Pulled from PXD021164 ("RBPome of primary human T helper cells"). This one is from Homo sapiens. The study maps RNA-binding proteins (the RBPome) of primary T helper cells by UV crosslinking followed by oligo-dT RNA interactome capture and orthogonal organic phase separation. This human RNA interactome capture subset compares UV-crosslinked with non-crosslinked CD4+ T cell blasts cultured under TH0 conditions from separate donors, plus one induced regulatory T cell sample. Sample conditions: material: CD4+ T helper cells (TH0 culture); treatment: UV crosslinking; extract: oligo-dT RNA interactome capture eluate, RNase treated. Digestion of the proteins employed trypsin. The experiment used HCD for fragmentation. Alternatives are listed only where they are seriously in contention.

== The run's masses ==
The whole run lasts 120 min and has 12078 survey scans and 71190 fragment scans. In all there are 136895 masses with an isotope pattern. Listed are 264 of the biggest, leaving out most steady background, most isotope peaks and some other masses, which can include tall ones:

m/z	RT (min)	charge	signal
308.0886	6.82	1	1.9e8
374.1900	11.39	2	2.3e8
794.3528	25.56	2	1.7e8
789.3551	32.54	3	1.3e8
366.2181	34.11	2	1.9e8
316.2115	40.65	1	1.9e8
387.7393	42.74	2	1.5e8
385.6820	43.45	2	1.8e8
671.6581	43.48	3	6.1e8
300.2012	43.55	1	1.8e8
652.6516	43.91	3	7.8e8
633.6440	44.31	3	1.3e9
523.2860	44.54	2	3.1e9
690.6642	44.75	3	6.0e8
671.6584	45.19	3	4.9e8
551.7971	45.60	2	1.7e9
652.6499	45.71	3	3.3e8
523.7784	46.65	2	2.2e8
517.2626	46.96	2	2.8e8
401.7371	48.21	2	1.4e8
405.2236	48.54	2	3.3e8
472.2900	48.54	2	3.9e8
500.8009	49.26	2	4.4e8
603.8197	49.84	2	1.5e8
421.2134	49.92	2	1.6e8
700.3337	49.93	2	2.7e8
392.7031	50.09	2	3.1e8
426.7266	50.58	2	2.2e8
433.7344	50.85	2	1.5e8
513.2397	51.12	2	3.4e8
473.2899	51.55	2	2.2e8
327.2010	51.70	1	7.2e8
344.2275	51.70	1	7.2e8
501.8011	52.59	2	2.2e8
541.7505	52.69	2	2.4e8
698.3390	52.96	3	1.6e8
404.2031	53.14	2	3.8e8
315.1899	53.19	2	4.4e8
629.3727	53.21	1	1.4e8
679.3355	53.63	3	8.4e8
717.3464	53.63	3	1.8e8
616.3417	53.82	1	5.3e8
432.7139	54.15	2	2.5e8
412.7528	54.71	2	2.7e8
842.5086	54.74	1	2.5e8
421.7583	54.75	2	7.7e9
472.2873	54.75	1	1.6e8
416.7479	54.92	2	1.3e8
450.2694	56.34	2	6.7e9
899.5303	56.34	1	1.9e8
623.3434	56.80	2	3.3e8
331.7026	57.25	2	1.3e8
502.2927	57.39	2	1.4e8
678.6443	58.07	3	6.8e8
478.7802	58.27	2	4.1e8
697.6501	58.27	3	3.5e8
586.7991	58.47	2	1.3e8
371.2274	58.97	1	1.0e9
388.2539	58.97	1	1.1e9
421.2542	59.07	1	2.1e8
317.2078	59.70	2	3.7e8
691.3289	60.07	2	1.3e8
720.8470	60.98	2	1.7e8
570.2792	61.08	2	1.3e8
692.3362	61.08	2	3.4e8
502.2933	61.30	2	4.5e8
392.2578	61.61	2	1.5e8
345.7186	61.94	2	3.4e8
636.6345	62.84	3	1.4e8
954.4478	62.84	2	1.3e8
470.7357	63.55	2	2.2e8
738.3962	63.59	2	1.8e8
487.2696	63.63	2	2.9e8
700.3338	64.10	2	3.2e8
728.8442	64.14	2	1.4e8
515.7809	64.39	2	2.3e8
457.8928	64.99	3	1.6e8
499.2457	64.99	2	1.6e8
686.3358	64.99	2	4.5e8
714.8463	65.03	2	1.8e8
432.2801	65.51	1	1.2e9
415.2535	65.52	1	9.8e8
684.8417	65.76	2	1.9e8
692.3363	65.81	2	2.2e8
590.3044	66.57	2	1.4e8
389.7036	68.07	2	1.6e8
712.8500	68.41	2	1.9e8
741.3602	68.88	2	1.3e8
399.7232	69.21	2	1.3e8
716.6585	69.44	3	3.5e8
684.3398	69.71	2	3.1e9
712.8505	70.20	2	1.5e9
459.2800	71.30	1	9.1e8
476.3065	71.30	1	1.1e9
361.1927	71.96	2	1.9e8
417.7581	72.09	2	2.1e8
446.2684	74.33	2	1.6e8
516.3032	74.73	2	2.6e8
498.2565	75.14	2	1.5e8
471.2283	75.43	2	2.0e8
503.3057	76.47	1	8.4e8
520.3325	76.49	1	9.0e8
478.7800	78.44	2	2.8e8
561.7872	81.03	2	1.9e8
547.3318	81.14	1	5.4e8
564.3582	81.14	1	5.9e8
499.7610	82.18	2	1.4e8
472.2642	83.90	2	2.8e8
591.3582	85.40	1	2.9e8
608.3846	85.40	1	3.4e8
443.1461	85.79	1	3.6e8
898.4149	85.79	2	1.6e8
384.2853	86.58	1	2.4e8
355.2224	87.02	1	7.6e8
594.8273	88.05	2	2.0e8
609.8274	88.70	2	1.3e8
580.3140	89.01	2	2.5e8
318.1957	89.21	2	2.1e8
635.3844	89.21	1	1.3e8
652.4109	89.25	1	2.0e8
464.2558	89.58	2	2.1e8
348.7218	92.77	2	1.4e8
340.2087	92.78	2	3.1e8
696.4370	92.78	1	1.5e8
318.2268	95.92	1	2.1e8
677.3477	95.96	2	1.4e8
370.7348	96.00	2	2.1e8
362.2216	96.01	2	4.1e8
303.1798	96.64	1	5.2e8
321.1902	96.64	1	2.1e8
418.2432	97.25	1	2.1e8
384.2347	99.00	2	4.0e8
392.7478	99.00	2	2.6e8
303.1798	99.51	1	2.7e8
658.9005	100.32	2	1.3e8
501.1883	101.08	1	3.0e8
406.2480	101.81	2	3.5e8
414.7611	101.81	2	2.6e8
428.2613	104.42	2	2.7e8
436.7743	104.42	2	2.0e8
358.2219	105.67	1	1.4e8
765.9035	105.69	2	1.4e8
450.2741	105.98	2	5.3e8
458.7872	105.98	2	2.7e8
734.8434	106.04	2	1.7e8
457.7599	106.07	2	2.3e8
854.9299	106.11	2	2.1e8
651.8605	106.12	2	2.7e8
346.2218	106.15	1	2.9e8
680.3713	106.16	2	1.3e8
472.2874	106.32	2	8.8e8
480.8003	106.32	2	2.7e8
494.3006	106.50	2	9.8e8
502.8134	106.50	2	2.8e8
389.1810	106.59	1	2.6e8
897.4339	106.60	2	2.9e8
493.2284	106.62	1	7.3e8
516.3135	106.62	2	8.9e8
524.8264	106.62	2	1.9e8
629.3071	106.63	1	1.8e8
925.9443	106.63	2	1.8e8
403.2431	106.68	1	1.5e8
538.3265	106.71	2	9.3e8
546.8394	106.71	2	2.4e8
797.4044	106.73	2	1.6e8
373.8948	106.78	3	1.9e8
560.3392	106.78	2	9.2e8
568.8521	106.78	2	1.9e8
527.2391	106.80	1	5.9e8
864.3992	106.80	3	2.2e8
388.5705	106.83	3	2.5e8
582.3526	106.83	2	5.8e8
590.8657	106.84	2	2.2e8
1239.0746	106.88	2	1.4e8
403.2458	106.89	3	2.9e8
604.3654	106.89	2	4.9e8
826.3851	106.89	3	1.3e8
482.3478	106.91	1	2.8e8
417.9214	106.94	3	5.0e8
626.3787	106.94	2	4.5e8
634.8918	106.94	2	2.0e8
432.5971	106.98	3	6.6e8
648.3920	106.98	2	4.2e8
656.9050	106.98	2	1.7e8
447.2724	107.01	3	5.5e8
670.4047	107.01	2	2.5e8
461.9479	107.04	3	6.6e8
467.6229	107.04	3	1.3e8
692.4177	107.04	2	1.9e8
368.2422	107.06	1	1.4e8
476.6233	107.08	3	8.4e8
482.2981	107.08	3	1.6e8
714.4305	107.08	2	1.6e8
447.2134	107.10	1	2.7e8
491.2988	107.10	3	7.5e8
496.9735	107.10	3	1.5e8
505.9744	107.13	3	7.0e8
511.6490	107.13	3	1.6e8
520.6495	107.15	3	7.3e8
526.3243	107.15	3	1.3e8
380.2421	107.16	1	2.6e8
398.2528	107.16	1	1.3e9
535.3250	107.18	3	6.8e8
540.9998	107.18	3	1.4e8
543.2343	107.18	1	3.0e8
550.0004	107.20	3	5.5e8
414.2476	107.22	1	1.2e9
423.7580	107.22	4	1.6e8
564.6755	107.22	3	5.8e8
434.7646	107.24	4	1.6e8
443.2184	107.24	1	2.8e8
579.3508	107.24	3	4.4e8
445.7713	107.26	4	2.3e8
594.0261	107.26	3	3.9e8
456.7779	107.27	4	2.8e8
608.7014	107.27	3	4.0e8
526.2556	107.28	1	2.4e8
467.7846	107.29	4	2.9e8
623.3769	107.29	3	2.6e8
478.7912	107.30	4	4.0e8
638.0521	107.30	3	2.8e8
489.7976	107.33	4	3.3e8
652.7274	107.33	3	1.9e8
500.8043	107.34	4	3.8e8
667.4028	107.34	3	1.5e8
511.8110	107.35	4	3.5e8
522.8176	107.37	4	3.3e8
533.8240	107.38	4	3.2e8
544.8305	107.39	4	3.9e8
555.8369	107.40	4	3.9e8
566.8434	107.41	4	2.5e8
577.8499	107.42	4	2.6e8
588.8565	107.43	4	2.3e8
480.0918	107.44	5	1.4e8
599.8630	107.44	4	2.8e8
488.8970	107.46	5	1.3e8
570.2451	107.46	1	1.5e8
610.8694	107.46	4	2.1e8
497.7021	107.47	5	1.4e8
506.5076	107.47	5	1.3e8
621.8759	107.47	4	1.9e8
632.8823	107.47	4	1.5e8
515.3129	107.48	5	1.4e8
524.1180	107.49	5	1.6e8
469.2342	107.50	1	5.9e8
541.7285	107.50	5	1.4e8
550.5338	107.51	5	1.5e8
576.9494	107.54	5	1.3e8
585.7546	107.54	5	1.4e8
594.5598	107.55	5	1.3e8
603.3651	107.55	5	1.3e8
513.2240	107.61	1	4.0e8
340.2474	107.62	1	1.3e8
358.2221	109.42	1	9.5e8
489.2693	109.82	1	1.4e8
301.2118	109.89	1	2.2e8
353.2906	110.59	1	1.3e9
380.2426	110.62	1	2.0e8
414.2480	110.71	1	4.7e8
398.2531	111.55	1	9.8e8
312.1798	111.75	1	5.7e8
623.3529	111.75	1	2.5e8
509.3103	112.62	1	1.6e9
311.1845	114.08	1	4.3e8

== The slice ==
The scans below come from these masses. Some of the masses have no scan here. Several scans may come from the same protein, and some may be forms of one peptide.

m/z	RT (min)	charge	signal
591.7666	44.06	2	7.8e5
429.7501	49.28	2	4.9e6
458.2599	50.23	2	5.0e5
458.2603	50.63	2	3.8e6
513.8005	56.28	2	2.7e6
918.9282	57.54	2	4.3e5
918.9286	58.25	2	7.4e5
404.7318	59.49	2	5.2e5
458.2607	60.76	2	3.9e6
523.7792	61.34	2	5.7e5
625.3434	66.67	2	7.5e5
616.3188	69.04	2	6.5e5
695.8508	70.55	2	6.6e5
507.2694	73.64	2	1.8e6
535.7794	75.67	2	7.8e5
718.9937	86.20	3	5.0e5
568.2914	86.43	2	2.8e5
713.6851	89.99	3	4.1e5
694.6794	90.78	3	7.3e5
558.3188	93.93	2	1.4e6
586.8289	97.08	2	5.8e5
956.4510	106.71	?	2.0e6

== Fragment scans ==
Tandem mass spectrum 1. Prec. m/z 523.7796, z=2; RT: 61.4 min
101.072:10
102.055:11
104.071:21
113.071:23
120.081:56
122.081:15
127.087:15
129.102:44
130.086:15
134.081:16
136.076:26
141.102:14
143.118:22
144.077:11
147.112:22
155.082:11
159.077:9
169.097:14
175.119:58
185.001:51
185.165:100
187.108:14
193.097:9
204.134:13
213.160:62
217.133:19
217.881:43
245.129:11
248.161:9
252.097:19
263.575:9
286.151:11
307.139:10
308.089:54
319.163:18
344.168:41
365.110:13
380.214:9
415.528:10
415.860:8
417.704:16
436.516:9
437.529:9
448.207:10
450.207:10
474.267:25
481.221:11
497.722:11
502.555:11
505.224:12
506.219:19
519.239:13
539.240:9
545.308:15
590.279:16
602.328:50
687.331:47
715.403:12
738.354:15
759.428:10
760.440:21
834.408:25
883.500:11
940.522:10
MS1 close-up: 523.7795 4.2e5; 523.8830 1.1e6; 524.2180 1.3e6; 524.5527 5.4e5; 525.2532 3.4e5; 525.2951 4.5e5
Annotated peaks: 147.112 [y1], 319.163 [y2], 448.207 [y3], 519.239 [y4], 590.279 [y5], 687.331 [y6], 344.168 [y6^2], 834.408 [y7], 417.704 [y7^2], 213.160 [b2], 129.102 [y1-18], 130.086 [y1-17], 185.165 [a2], 102.055 [imm. E], 120.081 [imm. F]
Sequence: VIFPAAED(cam)K [moderate]
From: Vigilin (HDLBP, Q00341), if the peptide is right

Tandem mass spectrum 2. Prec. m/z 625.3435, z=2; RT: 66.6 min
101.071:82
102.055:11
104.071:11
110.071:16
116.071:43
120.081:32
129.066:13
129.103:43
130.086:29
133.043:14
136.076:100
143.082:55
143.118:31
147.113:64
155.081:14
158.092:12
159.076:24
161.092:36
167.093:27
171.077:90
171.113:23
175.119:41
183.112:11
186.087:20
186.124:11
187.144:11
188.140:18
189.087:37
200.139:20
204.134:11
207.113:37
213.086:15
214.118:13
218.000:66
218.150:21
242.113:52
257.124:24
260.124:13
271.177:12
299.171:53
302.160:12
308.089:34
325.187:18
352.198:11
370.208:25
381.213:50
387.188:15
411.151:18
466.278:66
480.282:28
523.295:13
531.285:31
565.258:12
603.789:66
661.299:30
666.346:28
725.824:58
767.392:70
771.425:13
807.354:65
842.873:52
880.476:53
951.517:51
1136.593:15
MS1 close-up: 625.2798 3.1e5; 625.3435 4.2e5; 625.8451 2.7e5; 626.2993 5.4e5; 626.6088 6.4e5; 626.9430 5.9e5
Annotated peaks: 147.113 [y1], 218.150 [y2], 381.213 [y3], 480.282 [y4], 666.346 [y5], 767.392 [y6], 880.476 [y7], 951.517 [y8], 1136.593 [y10], 171.113 [b2], 299.171 [b3], 370.208 [b4], 129.103 [y1-18], 130.086 [y1-17], 200.139 [y2-18], 531.285 [y9-18^2], 352.198 [b4-18], 143.118 [a2], 271.177 [a3], 257.124 [int GQA], 387.188 [int TE(cam)V], 101.071 [imm. Q], 136.076 [imm. Y]
Sequence: LGQALTE(cam)VYAK [high]
From: Vigilin (HDLBP, Q00341)

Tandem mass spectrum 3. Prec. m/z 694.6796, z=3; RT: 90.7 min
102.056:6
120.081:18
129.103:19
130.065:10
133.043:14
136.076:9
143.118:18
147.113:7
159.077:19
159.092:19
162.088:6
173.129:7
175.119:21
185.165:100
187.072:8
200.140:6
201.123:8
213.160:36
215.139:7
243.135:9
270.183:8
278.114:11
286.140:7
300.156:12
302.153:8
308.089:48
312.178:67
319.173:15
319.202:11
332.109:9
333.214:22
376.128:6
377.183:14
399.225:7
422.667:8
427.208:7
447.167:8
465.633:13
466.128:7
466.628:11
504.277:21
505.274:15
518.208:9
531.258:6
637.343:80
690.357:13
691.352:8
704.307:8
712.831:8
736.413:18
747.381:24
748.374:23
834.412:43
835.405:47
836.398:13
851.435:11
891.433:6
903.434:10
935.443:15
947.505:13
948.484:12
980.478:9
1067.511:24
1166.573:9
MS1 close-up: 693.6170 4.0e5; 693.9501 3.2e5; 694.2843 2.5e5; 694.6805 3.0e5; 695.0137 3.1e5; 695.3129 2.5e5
Annotated peaks: 175.119 [y1], 312.178 [y2], 427.208 [y3], 637.343 [y5], 319.173 [y5^2], 736.413 [y6], 851.435 [y7], 980.478 [y8], 1067.511 [y9], 1166.573 [y10], 935.443 [y16^2], 213.160 [b2], 270.183 [b3], 399.225 [b4], 834.412 [y7-17], 712.831 [y12-17^2], 903.434 [y16-64^2], 185.165 [a2], 159.077 [int GE-28], 187.072 [int GE], 215.139 [int EL-28], 243.135 [int EL], 286.140 [int VGE], 300.156 [int GEL], 332.109 [int SED], 102.056 [imm. E]
Sequence: IVGELEQM(ox)VSEDVPLDHR [very high]
From: Vigilin (HDLBP, Q00341)

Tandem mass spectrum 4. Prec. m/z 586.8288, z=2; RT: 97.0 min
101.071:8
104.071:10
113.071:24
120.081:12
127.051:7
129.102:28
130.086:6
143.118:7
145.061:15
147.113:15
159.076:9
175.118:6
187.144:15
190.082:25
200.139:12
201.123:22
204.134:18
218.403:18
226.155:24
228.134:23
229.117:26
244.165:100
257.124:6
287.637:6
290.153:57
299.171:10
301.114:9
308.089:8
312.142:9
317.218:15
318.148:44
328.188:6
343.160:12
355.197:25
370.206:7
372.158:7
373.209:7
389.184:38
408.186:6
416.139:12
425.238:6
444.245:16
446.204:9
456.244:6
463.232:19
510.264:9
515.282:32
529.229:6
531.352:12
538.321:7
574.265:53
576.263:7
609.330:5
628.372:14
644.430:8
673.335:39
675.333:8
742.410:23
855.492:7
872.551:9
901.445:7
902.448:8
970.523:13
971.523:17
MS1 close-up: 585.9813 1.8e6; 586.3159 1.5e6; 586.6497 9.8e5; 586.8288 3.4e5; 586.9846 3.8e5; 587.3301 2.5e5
Annotated peaks: 147.113 [y1], 204.134 [y2], 317.218 [y3], 531.352 [y5], 644.430 [y6], 872.551 [y8], 301.114 [b2], 416.139 [b3], 529.229 [b4], 129.102 [y1-18], 130.086 [y1-17], 145.061 [a1], 101.071 [imm. Q]
Sequence: (cam)-DQDLITIIGK [very low] / D(cam)QDLITIIGK [very low]
Positional isomers that this scan does not fully resolve.
From: Vigilin (HDLBP, Q00341), if the peptide is right

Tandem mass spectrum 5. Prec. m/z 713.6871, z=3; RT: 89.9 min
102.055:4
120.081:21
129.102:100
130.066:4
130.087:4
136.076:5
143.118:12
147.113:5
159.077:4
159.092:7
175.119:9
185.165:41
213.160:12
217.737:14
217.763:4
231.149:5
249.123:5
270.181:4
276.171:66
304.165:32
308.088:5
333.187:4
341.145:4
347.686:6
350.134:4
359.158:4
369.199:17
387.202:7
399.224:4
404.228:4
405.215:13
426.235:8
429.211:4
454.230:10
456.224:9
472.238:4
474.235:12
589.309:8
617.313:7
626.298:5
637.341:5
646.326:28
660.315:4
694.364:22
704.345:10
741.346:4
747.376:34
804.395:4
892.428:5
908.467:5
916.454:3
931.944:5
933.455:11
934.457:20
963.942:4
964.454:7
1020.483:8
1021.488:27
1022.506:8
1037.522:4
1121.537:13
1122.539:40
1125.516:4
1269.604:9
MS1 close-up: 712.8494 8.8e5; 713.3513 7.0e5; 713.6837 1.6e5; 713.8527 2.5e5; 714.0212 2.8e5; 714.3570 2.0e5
Annotated peaks: 175.119 [y1], 369.199 [y2], 694.364 [y5], 347.686 [y5^2], 908.467 [y7], 963.942 [y16^2], 213.160 [b2], 270.181 [b3], 399.224 [b4], 1020.483 [y8-17], 741.346 [y12-17^2], 931.944 [y16-64^2], 185.165 [a2], 102.055 [imm. E]
Sequence: IVGELEQM(ox)VSEDVPLDH(cam)R [low]
From: Vigilin (HDLBP, Q00341), if the peptide is right

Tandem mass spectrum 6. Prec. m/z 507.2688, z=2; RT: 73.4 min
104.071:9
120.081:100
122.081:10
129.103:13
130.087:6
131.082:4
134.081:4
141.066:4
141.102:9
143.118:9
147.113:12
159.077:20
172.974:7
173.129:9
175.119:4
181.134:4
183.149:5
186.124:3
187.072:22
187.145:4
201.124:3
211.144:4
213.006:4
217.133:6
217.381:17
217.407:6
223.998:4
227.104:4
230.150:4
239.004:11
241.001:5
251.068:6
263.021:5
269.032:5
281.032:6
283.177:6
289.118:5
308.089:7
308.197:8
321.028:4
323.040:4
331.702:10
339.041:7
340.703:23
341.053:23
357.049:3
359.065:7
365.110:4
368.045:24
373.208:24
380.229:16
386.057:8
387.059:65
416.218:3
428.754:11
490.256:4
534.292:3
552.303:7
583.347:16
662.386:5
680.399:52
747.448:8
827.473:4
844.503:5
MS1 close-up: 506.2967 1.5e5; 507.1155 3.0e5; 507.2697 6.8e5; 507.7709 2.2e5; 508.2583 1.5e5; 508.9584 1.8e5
Annotated peaks: 147.113 [y1], 373.208 [y3], 583.347 [y5], 680.399 [y6], 340.703 [y6^2], 827.473 [y7], 187.072 [b2], 129.103 [y1-18], 130.087 [y1-17], 662.386 [y6-18], 159.077 [a2], 183.149 [int PL-28], 211.144 [int PL], 227.104 [int PE], 308.197 [int PPL], 534.292 [int PPLPE], 120.081 [imm. F]
Sequence: DAFPPLPEK [very high]
From: Vigilin (HDLBP, Q00341)

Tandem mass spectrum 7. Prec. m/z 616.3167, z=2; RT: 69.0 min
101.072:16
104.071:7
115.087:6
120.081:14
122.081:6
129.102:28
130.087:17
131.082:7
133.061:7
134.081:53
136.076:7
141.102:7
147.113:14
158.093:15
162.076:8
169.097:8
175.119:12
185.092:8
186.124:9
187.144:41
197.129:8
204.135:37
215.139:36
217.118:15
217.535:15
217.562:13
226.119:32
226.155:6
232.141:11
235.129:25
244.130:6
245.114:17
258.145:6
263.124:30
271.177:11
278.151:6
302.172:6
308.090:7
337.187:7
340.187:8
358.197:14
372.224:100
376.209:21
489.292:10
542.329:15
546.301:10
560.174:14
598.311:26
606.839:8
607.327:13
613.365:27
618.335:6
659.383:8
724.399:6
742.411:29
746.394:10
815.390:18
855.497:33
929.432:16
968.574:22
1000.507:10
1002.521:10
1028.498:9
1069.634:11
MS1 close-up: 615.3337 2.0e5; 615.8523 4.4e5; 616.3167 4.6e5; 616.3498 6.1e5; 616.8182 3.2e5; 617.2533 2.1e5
Annotated peaks: 175.119 [y1], 232.141 [y2], 546.301 [y5], 659.383 [y6], 1002.521 [y9], 1000.507 [b9], 158.093 [y1-17], 101.072 [a1]
Sequence: (cam)-ATDDLINVTGR [very low]
From: Lariat debranching enzyme (DBR1, Q9UK59), if the peptide is right

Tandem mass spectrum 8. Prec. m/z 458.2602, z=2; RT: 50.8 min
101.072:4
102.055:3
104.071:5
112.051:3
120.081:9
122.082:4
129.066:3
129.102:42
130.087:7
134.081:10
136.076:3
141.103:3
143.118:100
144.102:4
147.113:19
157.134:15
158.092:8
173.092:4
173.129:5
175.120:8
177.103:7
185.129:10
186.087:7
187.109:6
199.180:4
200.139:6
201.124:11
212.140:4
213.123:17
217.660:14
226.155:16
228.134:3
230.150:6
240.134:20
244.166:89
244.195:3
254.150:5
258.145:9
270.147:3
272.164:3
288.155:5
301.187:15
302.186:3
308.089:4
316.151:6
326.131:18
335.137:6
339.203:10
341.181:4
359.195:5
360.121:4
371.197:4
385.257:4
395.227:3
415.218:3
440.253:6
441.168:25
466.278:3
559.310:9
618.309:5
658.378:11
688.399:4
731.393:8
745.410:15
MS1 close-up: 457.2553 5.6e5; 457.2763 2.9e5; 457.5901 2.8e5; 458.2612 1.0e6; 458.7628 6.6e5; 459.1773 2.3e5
Annotated peaks: 147.113 [y1], 244.166 [y2], 359.195 [y3], 559.310 [y5], 658.378 [y6], 745.410 [y7], 258.145 [b2], 129.102 [y1-18], 130.087 [y1-17], 226.155 [y2-18], 341.181 [y3-18], 240.134 [b2-18], 339.203 [b3-18], 440.253 [b4-18], 143.118 [a1], 230.150 [a2], 173.129 [int VT-28], 187.109 [int SV], 201.124 [int VT], 270.147 [int SVT-18], 288.155 [int SVT], 316.151 [int TVD], 415.218 [int VTVD]
Sequence: (cam)-LSVTVDPK [high]
From: Vigilin (HDLBP, Q00341)

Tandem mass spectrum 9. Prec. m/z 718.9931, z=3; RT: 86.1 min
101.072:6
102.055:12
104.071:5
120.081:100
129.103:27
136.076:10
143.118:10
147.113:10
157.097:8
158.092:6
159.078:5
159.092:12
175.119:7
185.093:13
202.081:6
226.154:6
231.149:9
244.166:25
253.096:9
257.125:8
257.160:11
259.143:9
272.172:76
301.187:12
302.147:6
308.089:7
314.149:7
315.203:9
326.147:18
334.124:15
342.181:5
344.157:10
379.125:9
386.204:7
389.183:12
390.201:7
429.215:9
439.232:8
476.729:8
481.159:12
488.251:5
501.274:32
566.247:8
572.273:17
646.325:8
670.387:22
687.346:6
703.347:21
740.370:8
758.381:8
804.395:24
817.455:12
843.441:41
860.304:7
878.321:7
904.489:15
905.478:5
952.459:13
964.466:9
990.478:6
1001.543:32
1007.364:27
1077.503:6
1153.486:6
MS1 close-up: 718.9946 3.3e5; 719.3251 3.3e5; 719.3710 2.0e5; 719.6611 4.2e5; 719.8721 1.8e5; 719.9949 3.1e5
Annotated peaks: 147.113 [y1], 244.166 [y2], 315.203 [y3], 670.387 [y7], 817.455 [y8], 904.489 [y9], 1001.543 [y10], 501.274 [y10^2], 878.321 [b8], 1007.364 [b9], 129.103 [y1-18], 226.154 [y2-18], 860.304 [b8-18], 101.072 [a1], 257.125 [int GAQ], 389.183 [int PSFG], 102.055 [imm. E], 120.081 [imm. F]
Sequence: (cam)-APDM(ox)SSSEEFPSFGAQVAPK [very low] / APDM(ox)SSSE(cam)EFPSFGAQVAPK [very low] / APD(cam)M(ox)SSSEEFPSFGAQVAPK [very low]
Positional isomers that this scan does not fully resolve.
From: Vigilin (HDLBP, Q00341), if the peptide is right

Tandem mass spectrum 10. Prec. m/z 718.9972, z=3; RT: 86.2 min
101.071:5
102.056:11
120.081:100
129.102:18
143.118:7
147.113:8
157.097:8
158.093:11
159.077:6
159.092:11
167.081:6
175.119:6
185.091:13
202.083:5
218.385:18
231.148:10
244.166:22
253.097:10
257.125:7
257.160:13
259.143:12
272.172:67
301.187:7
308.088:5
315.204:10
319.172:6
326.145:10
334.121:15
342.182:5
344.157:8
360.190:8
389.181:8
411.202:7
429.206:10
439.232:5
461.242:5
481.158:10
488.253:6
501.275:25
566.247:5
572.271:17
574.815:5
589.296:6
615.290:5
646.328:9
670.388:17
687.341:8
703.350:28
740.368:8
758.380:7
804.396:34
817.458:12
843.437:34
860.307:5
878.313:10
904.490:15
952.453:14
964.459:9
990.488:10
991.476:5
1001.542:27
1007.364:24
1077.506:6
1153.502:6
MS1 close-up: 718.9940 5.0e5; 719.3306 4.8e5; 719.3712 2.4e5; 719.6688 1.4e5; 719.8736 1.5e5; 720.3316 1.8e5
Annotated peaks: 147.113 [y1], 244.166 [y2], 315.204 [y3], 670.388 [y7], 817.458 [y8], 904.490 [y9], 1001.542 [y10], 501.275 [y10^2], 574.815 [y11^2], 878.313 [b8], 1007.364 [b9], 129.102 [y1-18], 860.307 [b8-18], 101.071 [a1], 257.125 [int GAQ], 389.181 [int PSFG], 102.056 [imm. E], 120.081 [imm. F]
Sequence: (cam)-APDM(ox)SSSEEFPSFGAQVAPK [very low] / APDM(ox)SSSE(cam)EFPSFGAQVAPK [very low] / APD(cam)M(ox)SSSEEFPSFGAQVAPK [very low]
Positional isomers that this scan does not fully resolve.
From: Vigilin (HDLBP, Q00341), if the peptide is right

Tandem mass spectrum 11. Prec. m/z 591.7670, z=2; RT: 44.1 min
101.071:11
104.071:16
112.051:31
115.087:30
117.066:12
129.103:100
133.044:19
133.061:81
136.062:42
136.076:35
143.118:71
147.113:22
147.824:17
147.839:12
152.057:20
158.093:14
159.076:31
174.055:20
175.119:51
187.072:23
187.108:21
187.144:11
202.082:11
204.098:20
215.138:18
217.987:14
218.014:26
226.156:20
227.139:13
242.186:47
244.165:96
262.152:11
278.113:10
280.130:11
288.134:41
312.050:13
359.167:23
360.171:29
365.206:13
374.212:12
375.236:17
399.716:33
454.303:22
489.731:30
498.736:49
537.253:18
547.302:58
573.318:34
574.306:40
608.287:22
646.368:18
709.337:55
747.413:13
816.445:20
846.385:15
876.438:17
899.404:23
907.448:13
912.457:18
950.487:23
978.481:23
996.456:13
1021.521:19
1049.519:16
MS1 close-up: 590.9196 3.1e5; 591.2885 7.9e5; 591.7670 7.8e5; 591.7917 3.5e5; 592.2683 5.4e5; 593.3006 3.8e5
Annotated peaks: 147.113 [y1], 537.253 [y5], 608.287 [y6], 709.337 [y7], 899.404 [y8], 996.456 [y9], 498.736 [y9^2], 187.072 [b2], 129.103 [y1-18], 489.731 [y9-18^2], 159.076 [a2]
Sequence: DAPW(kyn)TASSSEK [high]
From: Vigilin (HDLBP, Q00341)

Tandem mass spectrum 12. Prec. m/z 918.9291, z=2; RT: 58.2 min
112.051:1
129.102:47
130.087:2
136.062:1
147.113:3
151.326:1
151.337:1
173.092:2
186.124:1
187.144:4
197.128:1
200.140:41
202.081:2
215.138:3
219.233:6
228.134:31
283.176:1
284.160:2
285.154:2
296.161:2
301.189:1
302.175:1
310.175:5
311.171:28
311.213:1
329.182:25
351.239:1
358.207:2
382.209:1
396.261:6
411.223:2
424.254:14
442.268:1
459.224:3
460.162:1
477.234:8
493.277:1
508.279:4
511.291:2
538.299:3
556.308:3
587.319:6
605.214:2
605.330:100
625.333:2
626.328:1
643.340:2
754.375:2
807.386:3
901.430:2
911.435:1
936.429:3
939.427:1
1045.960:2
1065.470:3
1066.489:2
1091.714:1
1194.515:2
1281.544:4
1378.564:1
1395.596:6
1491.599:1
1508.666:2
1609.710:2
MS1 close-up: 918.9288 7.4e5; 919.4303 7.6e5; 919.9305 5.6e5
Annotated peaks: 147.113 [y1], 310.175 [y2], 411.223 [y3], 508.279 [y4], 605.330 [y5], 807.386 [y7], 936.429 [y8], 1065.470 [y9], 1194.515 [y10], 1281.544 [y11], 1395.596 [y12], 1508.666 [y13], 1609.710 [y14], 228.134 [b2], 329.182 [b3], 442.268 [b4], 556.308 [b5], 643.340 [b6], 901.430 [b8], 130.087 [y1-17], 587.319 [y5-18], 1378.564 [y12-17], 311.171 [b3-18], 424.254 [b4-18], 538.299 [b5-18], 625.333 [b6-18], 754.375 [b7-18], 129.102 [a1], 200.140 [a2], 301.189 [a3], 173.092 [int AT], 187.144 [int TL-28], 197.128 [int TL-18], 202.081 [int NS], 215.138 [int TL], 296.161 [int PPT], 459.224 [int PPTY]
Sequence: (cam)-VATLNSEEESDPPTYK [moderate]
From: Vigilin (HDLBP, Q00341), if the peptide is right

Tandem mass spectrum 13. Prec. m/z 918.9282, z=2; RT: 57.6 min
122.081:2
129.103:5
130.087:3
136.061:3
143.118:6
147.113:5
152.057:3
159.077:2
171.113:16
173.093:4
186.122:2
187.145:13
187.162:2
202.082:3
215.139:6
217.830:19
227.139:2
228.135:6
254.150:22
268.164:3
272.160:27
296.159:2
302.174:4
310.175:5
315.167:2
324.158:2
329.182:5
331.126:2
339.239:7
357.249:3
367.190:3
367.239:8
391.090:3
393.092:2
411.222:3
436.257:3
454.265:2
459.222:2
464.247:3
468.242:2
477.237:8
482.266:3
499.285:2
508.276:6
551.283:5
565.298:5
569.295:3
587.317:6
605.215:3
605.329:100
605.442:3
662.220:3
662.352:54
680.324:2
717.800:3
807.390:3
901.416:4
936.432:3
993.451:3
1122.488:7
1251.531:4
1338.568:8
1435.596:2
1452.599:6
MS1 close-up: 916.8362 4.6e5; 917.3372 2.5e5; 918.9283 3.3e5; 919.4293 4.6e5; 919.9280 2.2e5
Annotated peaks: 147.113 [y1], 310.175 [y2], 411.222 [y3], 508.276 [y4], 605.329 [y5], 807.390 [y7], 936.432 [y8], 1122.488 [y9], 1251.531 [y10], 1338.568 [y11], 1452.599 [y12], 171.113 [b2], 272.160 [b3], 499.285 [b5], 901.416 [b8], 129.103 [y1-18], 130.087 [y1-17], 587.317 [y5-18], 1435.596 [y12-17], 717.800 [y12-18^2], 254.150 [b3-18], 367.239 [b4-18], 482.266 [b5-17], 569.295 [b6-17], 143.118 [a2], 173.093 [int AT], 187.145 [int TL-28], 202.082 [int NS], 215.139 [int TL], 228.135 [int LN], 296.159 [int PPT], 315.167 [int LNS], 329.182 [int TLN], 331.126 [int NSE], 459.222 [int PPTY]
Sequence: VATLNSEE(cam)ESDPPTYK [low] / VATLNSEEE(cam)SDPPTYK [very low]
Positional isomers that this scan does not fully resolve.
From: Vigilin (HDLBP, Q00341), if the peptide is right

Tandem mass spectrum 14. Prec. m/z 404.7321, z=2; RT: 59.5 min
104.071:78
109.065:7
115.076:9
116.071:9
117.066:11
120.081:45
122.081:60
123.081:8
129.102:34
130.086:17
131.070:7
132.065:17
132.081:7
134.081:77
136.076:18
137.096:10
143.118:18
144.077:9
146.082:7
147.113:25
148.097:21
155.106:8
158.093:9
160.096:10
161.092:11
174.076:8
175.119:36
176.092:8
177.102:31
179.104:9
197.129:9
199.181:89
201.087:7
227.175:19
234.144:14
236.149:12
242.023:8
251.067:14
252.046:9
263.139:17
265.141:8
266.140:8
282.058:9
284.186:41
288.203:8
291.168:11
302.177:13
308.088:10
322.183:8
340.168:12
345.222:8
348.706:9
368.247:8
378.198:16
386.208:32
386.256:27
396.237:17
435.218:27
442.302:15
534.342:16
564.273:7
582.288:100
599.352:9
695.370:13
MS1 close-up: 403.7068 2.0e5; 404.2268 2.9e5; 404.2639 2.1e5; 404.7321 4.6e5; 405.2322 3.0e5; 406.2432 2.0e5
Annotated peaks: 147.113 [y1], 234.144 [y2], 291.168 [y3], 378.198 [y4], 435.218 [y5], 582.288 [y6], 695.370 [y7], 227.175 [b2], 129.102 [y1-18], 130.086 [y1-17], 564.273 [y6-18], 199.181 [a2], 120.081 [imm. F]
Sequence: LLFGSGSK [very high]
From: Telomerase-binding protein EST1A (SMG6, Q86US8)

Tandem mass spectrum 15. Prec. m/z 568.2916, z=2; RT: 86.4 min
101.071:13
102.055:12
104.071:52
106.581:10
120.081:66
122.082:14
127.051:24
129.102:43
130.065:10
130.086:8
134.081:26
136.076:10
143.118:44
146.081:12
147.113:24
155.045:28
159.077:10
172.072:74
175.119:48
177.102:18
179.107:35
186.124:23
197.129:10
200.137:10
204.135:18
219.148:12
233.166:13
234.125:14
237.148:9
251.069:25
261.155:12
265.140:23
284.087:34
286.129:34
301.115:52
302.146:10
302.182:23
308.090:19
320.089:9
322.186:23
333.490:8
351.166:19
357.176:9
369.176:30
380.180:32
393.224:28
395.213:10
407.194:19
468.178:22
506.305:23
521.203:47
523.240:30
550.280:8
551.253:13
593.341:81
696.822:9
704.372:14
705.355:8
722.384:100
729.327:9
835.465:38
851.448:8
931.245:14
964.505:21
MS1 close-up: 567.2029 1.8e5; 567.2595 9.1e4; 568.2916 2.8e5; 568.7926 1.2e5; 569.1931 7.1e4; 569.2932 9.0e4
Annotated peaks: 175.119 [y1], 322.186 [y2], 393.224 [y3], 506.305 [y4], 593.341 [y5], 722.384 [y6], 835.465 [y7], 964.505 [y8], 172.072 [b2], 301.115 [b3], 704.372 [y6-18], 705.355 [y6-17], 155.045 [b2-17], 284.087 [b3-17], 357.176 [int NEL], 102.055 [imm. E], 120.081 [imm. F]
Sequence: GNELESIAFR [very high]
From: Telomerase-binding protein EST1A (SMG6, Q86US8)

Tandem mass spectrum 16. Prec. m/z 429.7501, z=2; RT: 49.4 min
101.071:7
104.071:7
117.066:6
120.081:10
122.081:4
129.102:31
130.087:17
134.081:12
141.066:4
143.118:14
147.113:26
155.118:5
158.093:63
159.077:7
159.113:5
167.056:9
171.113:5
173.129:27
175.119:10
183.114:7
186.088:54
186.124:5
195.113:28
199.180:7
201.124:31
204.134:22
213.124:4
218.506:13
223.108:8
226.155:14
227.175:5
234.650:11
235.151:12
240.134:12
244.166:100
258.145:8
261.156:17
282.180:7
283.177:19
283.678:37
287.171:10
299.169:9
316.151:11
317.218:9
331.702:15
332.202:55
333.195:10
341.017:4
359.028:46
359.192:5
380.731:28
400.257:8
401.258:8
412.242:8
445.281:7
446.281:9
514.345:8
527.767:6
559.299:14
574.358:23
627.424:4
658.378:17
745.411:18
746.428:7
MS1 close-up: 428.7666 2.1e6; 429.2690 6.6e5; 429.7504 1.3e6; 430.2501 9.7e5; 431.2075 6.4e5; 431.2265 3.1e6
Compared with scan 8, the neutral mass is about 57.02 Da lighter. Shared peaks include that scan's y1, y2, y3, y6 and y7. Shifted by that mass: scan 8's b2 to 201.124.
Annotated peaks: 147.113 [y1], 244.166 [y2], 359.192 [y3], 658.378 [y6], 745.411 [y7], 201.124 [b2], 129.102 [y1-18], 130.087 [y1-17], 226.155 [y2-18], 183.114 [b2-18], 282.180 [b3-18], 173.129 [a2], 316.151 [int TVD]
Sequence: LSVTVDPK [very high]
From: Vigilin (HDLBP, Q00341)

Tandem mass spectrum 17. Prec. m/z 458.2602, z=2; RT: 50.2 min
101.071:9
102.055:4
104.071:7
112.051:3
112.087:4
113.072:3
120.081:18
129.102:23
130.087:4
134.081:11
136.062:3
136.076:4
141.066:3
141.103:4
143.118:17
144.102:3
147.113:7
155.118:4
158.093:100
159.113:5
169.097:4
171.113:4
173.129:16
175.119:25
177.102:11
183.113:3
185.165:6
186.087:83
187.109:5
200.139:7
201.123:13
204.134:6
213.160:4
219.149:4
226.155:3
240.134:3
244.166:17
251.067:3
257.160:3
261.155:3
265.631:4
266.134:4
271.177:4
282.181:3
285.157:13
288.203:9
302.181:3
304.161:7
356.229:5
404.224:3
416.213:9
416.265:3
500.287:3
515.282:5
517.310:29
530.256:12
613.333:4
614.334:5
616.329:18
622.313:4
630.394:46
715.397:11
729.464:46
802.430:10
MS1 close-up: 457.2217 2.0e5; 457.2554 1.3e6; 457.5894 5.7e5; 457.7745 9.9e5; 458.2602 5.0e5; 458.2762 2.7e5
Relative to scan 16, this peptide measures about 57.02 Da heavier. Recurring here: scan 16's b2, y1 and y2. Moved by the same mass: that scan's y3 to 416.213, y6 to 715.397, y7 to 802.430.
Annotated peaks: 147.113 [y1], 244.166 [y2], 416.213 [y3], 515.282 [y4], 616.329 [y5], 715.397 [y6], 802.430 [y7], 201.123 [b2], 129.102 [y1-18], 130.087 [y1-17], 226.155 [y2-18], 183.113 [b2-18], 282.181 [b3-18], 173.129 [a2]
Sequence: LSVTVD(cam)PK [high]
From: Vigilin (HDLBP, Q00341)

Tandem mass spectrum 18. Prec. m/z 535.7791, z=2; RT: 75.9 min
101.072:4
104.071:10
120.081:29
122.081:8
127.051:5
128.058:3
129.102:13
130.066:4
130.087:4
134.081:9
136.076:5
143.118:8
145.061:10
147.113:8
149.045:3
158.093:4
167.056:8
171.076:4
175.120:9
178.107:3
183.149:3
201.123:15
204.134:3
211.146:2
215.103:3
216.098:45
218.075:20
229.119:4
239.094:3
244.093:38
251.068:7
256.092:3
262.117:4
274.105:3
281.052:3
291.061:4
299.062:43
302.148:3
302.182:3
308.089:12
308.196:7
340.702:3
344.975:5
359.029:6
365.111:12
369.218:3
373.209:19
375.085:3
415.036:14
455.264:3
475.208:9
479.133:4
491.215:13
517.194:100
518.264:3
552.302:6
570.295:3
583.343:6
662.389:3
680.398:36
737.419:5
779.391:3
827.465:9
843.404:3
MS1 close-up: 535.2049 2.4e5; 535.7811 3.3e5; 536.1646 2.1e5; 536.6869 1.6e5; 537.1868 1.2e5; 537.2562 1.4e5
Annotated peaks: 147.113 [y1], 373.209 [y3], 583.343 [y5], 680.398 [y6], 340.702 [y6^2], 827.465 [y7], 244.093 [b2], 129.102 [y1-18], 130.087 [y1-17], 662.389 [y6-18], 145.061 [a1], 216.098 [a2], 308.196 [int PPL], 455.264 [int FPPL], 120.081 [imm. F]
Sequence: D(cam)AFPPLPEK [low] / (cam)-DAFPPLPEK [very low]
Positional isomers that this scan does not fully resolve.
From: Vigilin (HDLBP, Q00341), if the peptide is right

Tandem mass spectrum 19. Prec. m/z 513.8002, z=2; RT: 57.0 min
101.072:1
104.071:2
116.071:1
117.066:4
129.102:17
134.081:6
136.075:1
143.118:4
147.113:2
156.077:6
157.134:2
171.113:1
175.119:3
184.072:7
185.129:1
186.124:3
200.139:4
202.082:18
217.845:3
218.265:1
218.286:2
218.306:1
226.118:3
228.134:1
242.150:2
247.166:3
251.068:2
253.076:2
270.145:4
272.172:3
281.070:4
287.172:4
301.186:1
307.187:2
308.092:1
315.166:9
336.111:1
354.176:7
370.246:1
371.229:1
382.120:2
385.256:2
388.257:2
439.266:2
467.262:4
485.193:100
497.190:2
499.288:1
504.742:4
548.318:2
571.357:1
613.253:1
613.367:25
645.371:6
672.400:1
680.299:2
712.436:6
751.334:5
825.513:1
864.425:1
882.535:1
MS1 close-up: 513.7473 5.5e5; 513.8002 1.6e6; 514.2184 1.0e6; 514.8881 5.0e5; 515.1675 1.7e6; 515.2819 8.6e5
Annotated peaks: 147.113 [y1], 388.257 [y3], 613.367 [y5], 307.187 [y5^2], 712.436 [y6], 825.513 [y7], 882.535 [y8], 202.082 [b2], 315.166 [b3], 129.102 [y1-18], 370.246 [y3-18], 371.229 [y3-17], 499.288 [y4-17], 184.072 [b2-18], 117.066 [a1], 287.172 [a3], 354.176 [int PQQ], 467.262 [int PQQI], 101.072 [imm. Q]
Sequence: (cam)-SGLVPQQIK [high]
From: Vigilin (HDLBP, Q00341)

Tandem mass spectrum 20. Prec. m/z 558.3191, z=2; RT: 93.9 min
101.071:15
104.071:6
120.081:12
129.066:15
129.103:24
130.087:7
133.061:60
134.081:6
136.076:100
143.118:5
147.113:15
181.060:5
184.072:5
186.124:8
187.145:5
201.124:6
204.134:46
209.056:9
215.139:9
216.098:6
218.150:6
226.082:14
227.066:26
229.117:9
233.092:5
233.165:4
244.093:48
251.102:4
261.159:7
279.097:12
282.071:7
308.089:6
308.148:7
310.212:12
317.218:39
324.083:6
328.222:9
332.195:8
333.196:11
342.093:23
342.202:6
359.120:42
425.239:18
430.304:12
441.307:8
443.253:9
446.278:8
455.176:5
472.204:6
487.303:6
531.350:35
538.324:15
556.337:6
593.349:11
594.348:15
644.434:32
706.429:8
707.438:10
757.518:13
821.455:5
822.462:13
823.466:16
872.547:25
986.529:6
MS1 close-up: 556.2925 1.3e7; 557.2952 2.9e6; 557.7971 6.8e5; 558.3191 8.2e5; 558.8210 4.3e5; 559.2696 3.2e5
Annotated peaks: 147.113 [y1], 204.134 [y2], 317.218 [y3], 430.304 [y4], 531.350 [y5], 644.434 [y6], 757.518 [y7], 872.547 [y8], 244.093 [b2], 359.120 [b3], 472.204 [b4], 129.103 [y1-18], 130.087 [y1-17], 186.124 [y2-18], 226.082 [b2-18], 227.066 [b2-17], 342.093 [b3-17], 455.176 [b4-17], 216.098 [a2], 187.145 [int IT-28], 201.124 [int DL-28], 215.139 [int IT], 229.117 [int DL], 310.212 [int LIT-18], 328.222 [int LIT], 342.202 [int DLI], 441.307 [int LITI], 443.253 [int DLIT], 101.071 [imm. Q]
Sequence: DQDLITIIGK [very high]
From: Vigilin (HDLBP, Q00341)

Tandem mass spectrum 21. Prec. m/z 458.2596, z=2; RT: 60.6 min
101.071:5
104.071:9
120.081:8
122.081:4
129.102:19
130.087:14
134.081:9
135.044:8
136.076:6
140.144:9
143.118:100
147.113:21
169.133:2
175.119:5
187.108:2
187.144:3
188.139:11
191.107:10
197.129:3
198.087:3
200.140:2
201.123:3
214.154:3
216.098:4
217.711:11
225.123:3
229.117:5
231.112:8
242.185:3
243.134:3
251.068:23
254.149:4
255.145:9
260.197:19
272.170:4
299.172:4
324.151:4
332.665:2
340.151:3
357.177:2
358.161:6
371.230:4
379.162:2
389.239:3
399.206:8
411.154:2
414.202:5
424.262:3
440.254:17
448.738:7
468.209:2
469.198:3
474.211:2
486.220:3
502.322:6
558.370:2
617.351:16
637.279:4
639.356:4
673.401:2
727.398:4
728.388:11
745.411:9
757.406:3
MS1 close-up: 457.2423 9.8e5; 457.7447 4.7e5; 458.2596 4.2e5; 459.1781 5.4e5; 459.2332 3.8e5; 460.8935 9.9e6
Annotated peaks: 147.113 [y1], 260.197 [y2], 389.239 [y3], 502.322 [y4], 617.351 [y5], 745.411 [y6], 299.172 [b2], 414.202 [b3], 129.102 [y1-18], 130.087 [y1-17], 242.185 [y2-18], 371.230 [y3-18], 727.398 [y6-18], 728.388 [y6-17], 143.118 [a1], 201.123 [int DL-28], 225.123 [int LE-18], 229.117 [int DL], 243.134 [int LE], 340.151 [int DLE-18], 357.177 [int QDL], 358.161 [int DLE], 486.220 [int QDLE], 101.071 [imm. Q]
Sequence: (cam)-LQDLELK [high]
From: Vigilin (HDLBP, Q00341) (or a close relative)

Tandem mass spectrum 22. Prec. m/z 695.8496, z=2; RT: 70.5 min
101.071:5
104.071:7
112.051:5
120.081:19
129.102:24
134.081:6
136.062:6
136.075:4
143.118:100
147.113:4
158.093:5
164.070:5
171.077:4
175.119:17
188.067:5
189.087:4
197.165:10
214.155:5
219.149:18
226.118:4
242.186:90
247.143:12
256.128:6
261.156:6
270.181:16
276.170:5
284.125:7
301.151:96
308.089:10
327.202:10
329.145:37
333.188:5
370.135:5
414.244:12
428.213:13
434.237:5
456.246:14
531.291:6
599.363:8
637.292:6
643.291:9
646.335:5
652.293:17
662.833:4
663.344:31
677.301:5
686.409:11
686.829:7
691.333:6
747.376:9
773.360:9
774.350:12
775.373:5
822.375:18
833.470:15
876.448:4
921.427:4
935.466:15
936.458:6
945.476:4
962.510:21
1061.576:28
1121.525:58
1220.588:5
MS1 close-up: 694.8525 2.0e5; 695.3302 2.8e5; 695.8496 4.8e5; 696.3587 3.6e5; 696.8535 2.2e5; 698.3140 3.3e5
Annotated peaks: 175.119 [y1], 276.170 [y2], 333.188 [y3], 434.237 [y4], 691.333 [y6], 822.375 [y7], 935.466 [y8], 1121.525 [y10], 1220.588 [y11], 270.181 [b2], 327.202 [b3], 456.246 [b4], 158.093 [y1-17], 143.118 [a1], 242.186 [a2], 101.071 [imm. Q]
Sequence: (cam)-LVGEIMQETGTR [moderate]
From: Vigilin (HDLBP, Q00341), if the peptide is right

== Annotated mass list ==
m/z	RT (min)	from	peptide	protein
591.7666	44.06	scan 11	DAPW(kyn)TASSSEK	HDLBP
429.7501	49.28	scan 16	LSVTVDPK	HDLBP
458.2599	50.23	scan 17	LSVTVD(cam)PK	HDLBP
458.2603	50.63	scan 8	(cam)-LSVTVDPK	HDLBP
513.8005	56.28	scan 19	(cam)-SGLVPQQIK	HDLBP
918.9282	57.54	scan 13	VATLNSEE(cam)ESDPPTYK (only a guess)	HDLBP, if the peptide is right
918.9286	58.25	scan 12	(cam)-VATLNSEEESDPPTYK (uncertain)	HDLBP, if the peptide is right
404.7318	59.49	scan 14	LLFGSGSK	SMG6
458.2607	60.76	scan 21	(cam)-LQDLELK	HDLBP (or a close relative)
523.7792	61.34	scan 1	VIFPAAED(cam)K (uncertain)	HDLBP, if the peptide is right
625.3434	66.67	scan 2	LGQALTE(cam)VYAK	HDLBP
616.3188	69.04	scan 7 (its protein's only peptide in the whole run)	(cam)-ATDDLINVTGR (only a guess)	DBR1, if the peptide is right (rests on one peptide)
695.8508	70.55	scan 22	(cam)-LVGEIMQETGTR (uncertain)	HDLBP, if the peptide is right
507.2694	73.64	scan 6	DAFPPLPEK	HDLBP
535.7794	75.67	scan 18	D(cam)AFPPLPEK (only a guess)	HDLBP, if the peptide is right
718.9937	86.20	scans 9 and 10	(cam)-APDM(ox)SSSEEFPSFGAQVAPK (only a guess)	HDLBP, if the peptide is right
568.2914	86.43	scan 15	GNELESIAFR	SMG6
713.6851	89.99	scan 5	IVGELEQM(ox)VSEDVPLDH(cam)R (only a guess)	HDLBP, if the peptide is right
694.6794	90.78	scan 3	IVGELEQM(ox)VSEDVPLDHR	HDLBP
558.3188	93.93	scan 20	DQDLITIIGK	HDLBP
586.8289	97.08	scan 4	(cam)-DQDLITIIGK (only a guess)	HDLBP, if the peptide is right
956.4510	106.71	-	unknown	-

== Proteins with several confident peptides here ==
- Scans 2, 3, 6, 8, 11, 16, 17, 19, 20 and 21: 8 peptides of Vigilin (HDLBP, Q00341). These scans cover residues 17-25, 42-50, 173-179, 350-360, 770-779, 1055-1062, 1120-1137 and 1230-1240 of its 1268 residues. 1 of the peptides could also come from a close relative. Scans 1, 4, 5, 9, 10, 12, 13, 18 and 22 may belong here too.
- Scans 14 and 15: 2 peptides of Telomerase-binding protein EST1A (SMG6, Q86US8). These scans cover residues 434-441 and 1332-1341 of its 1419 residues.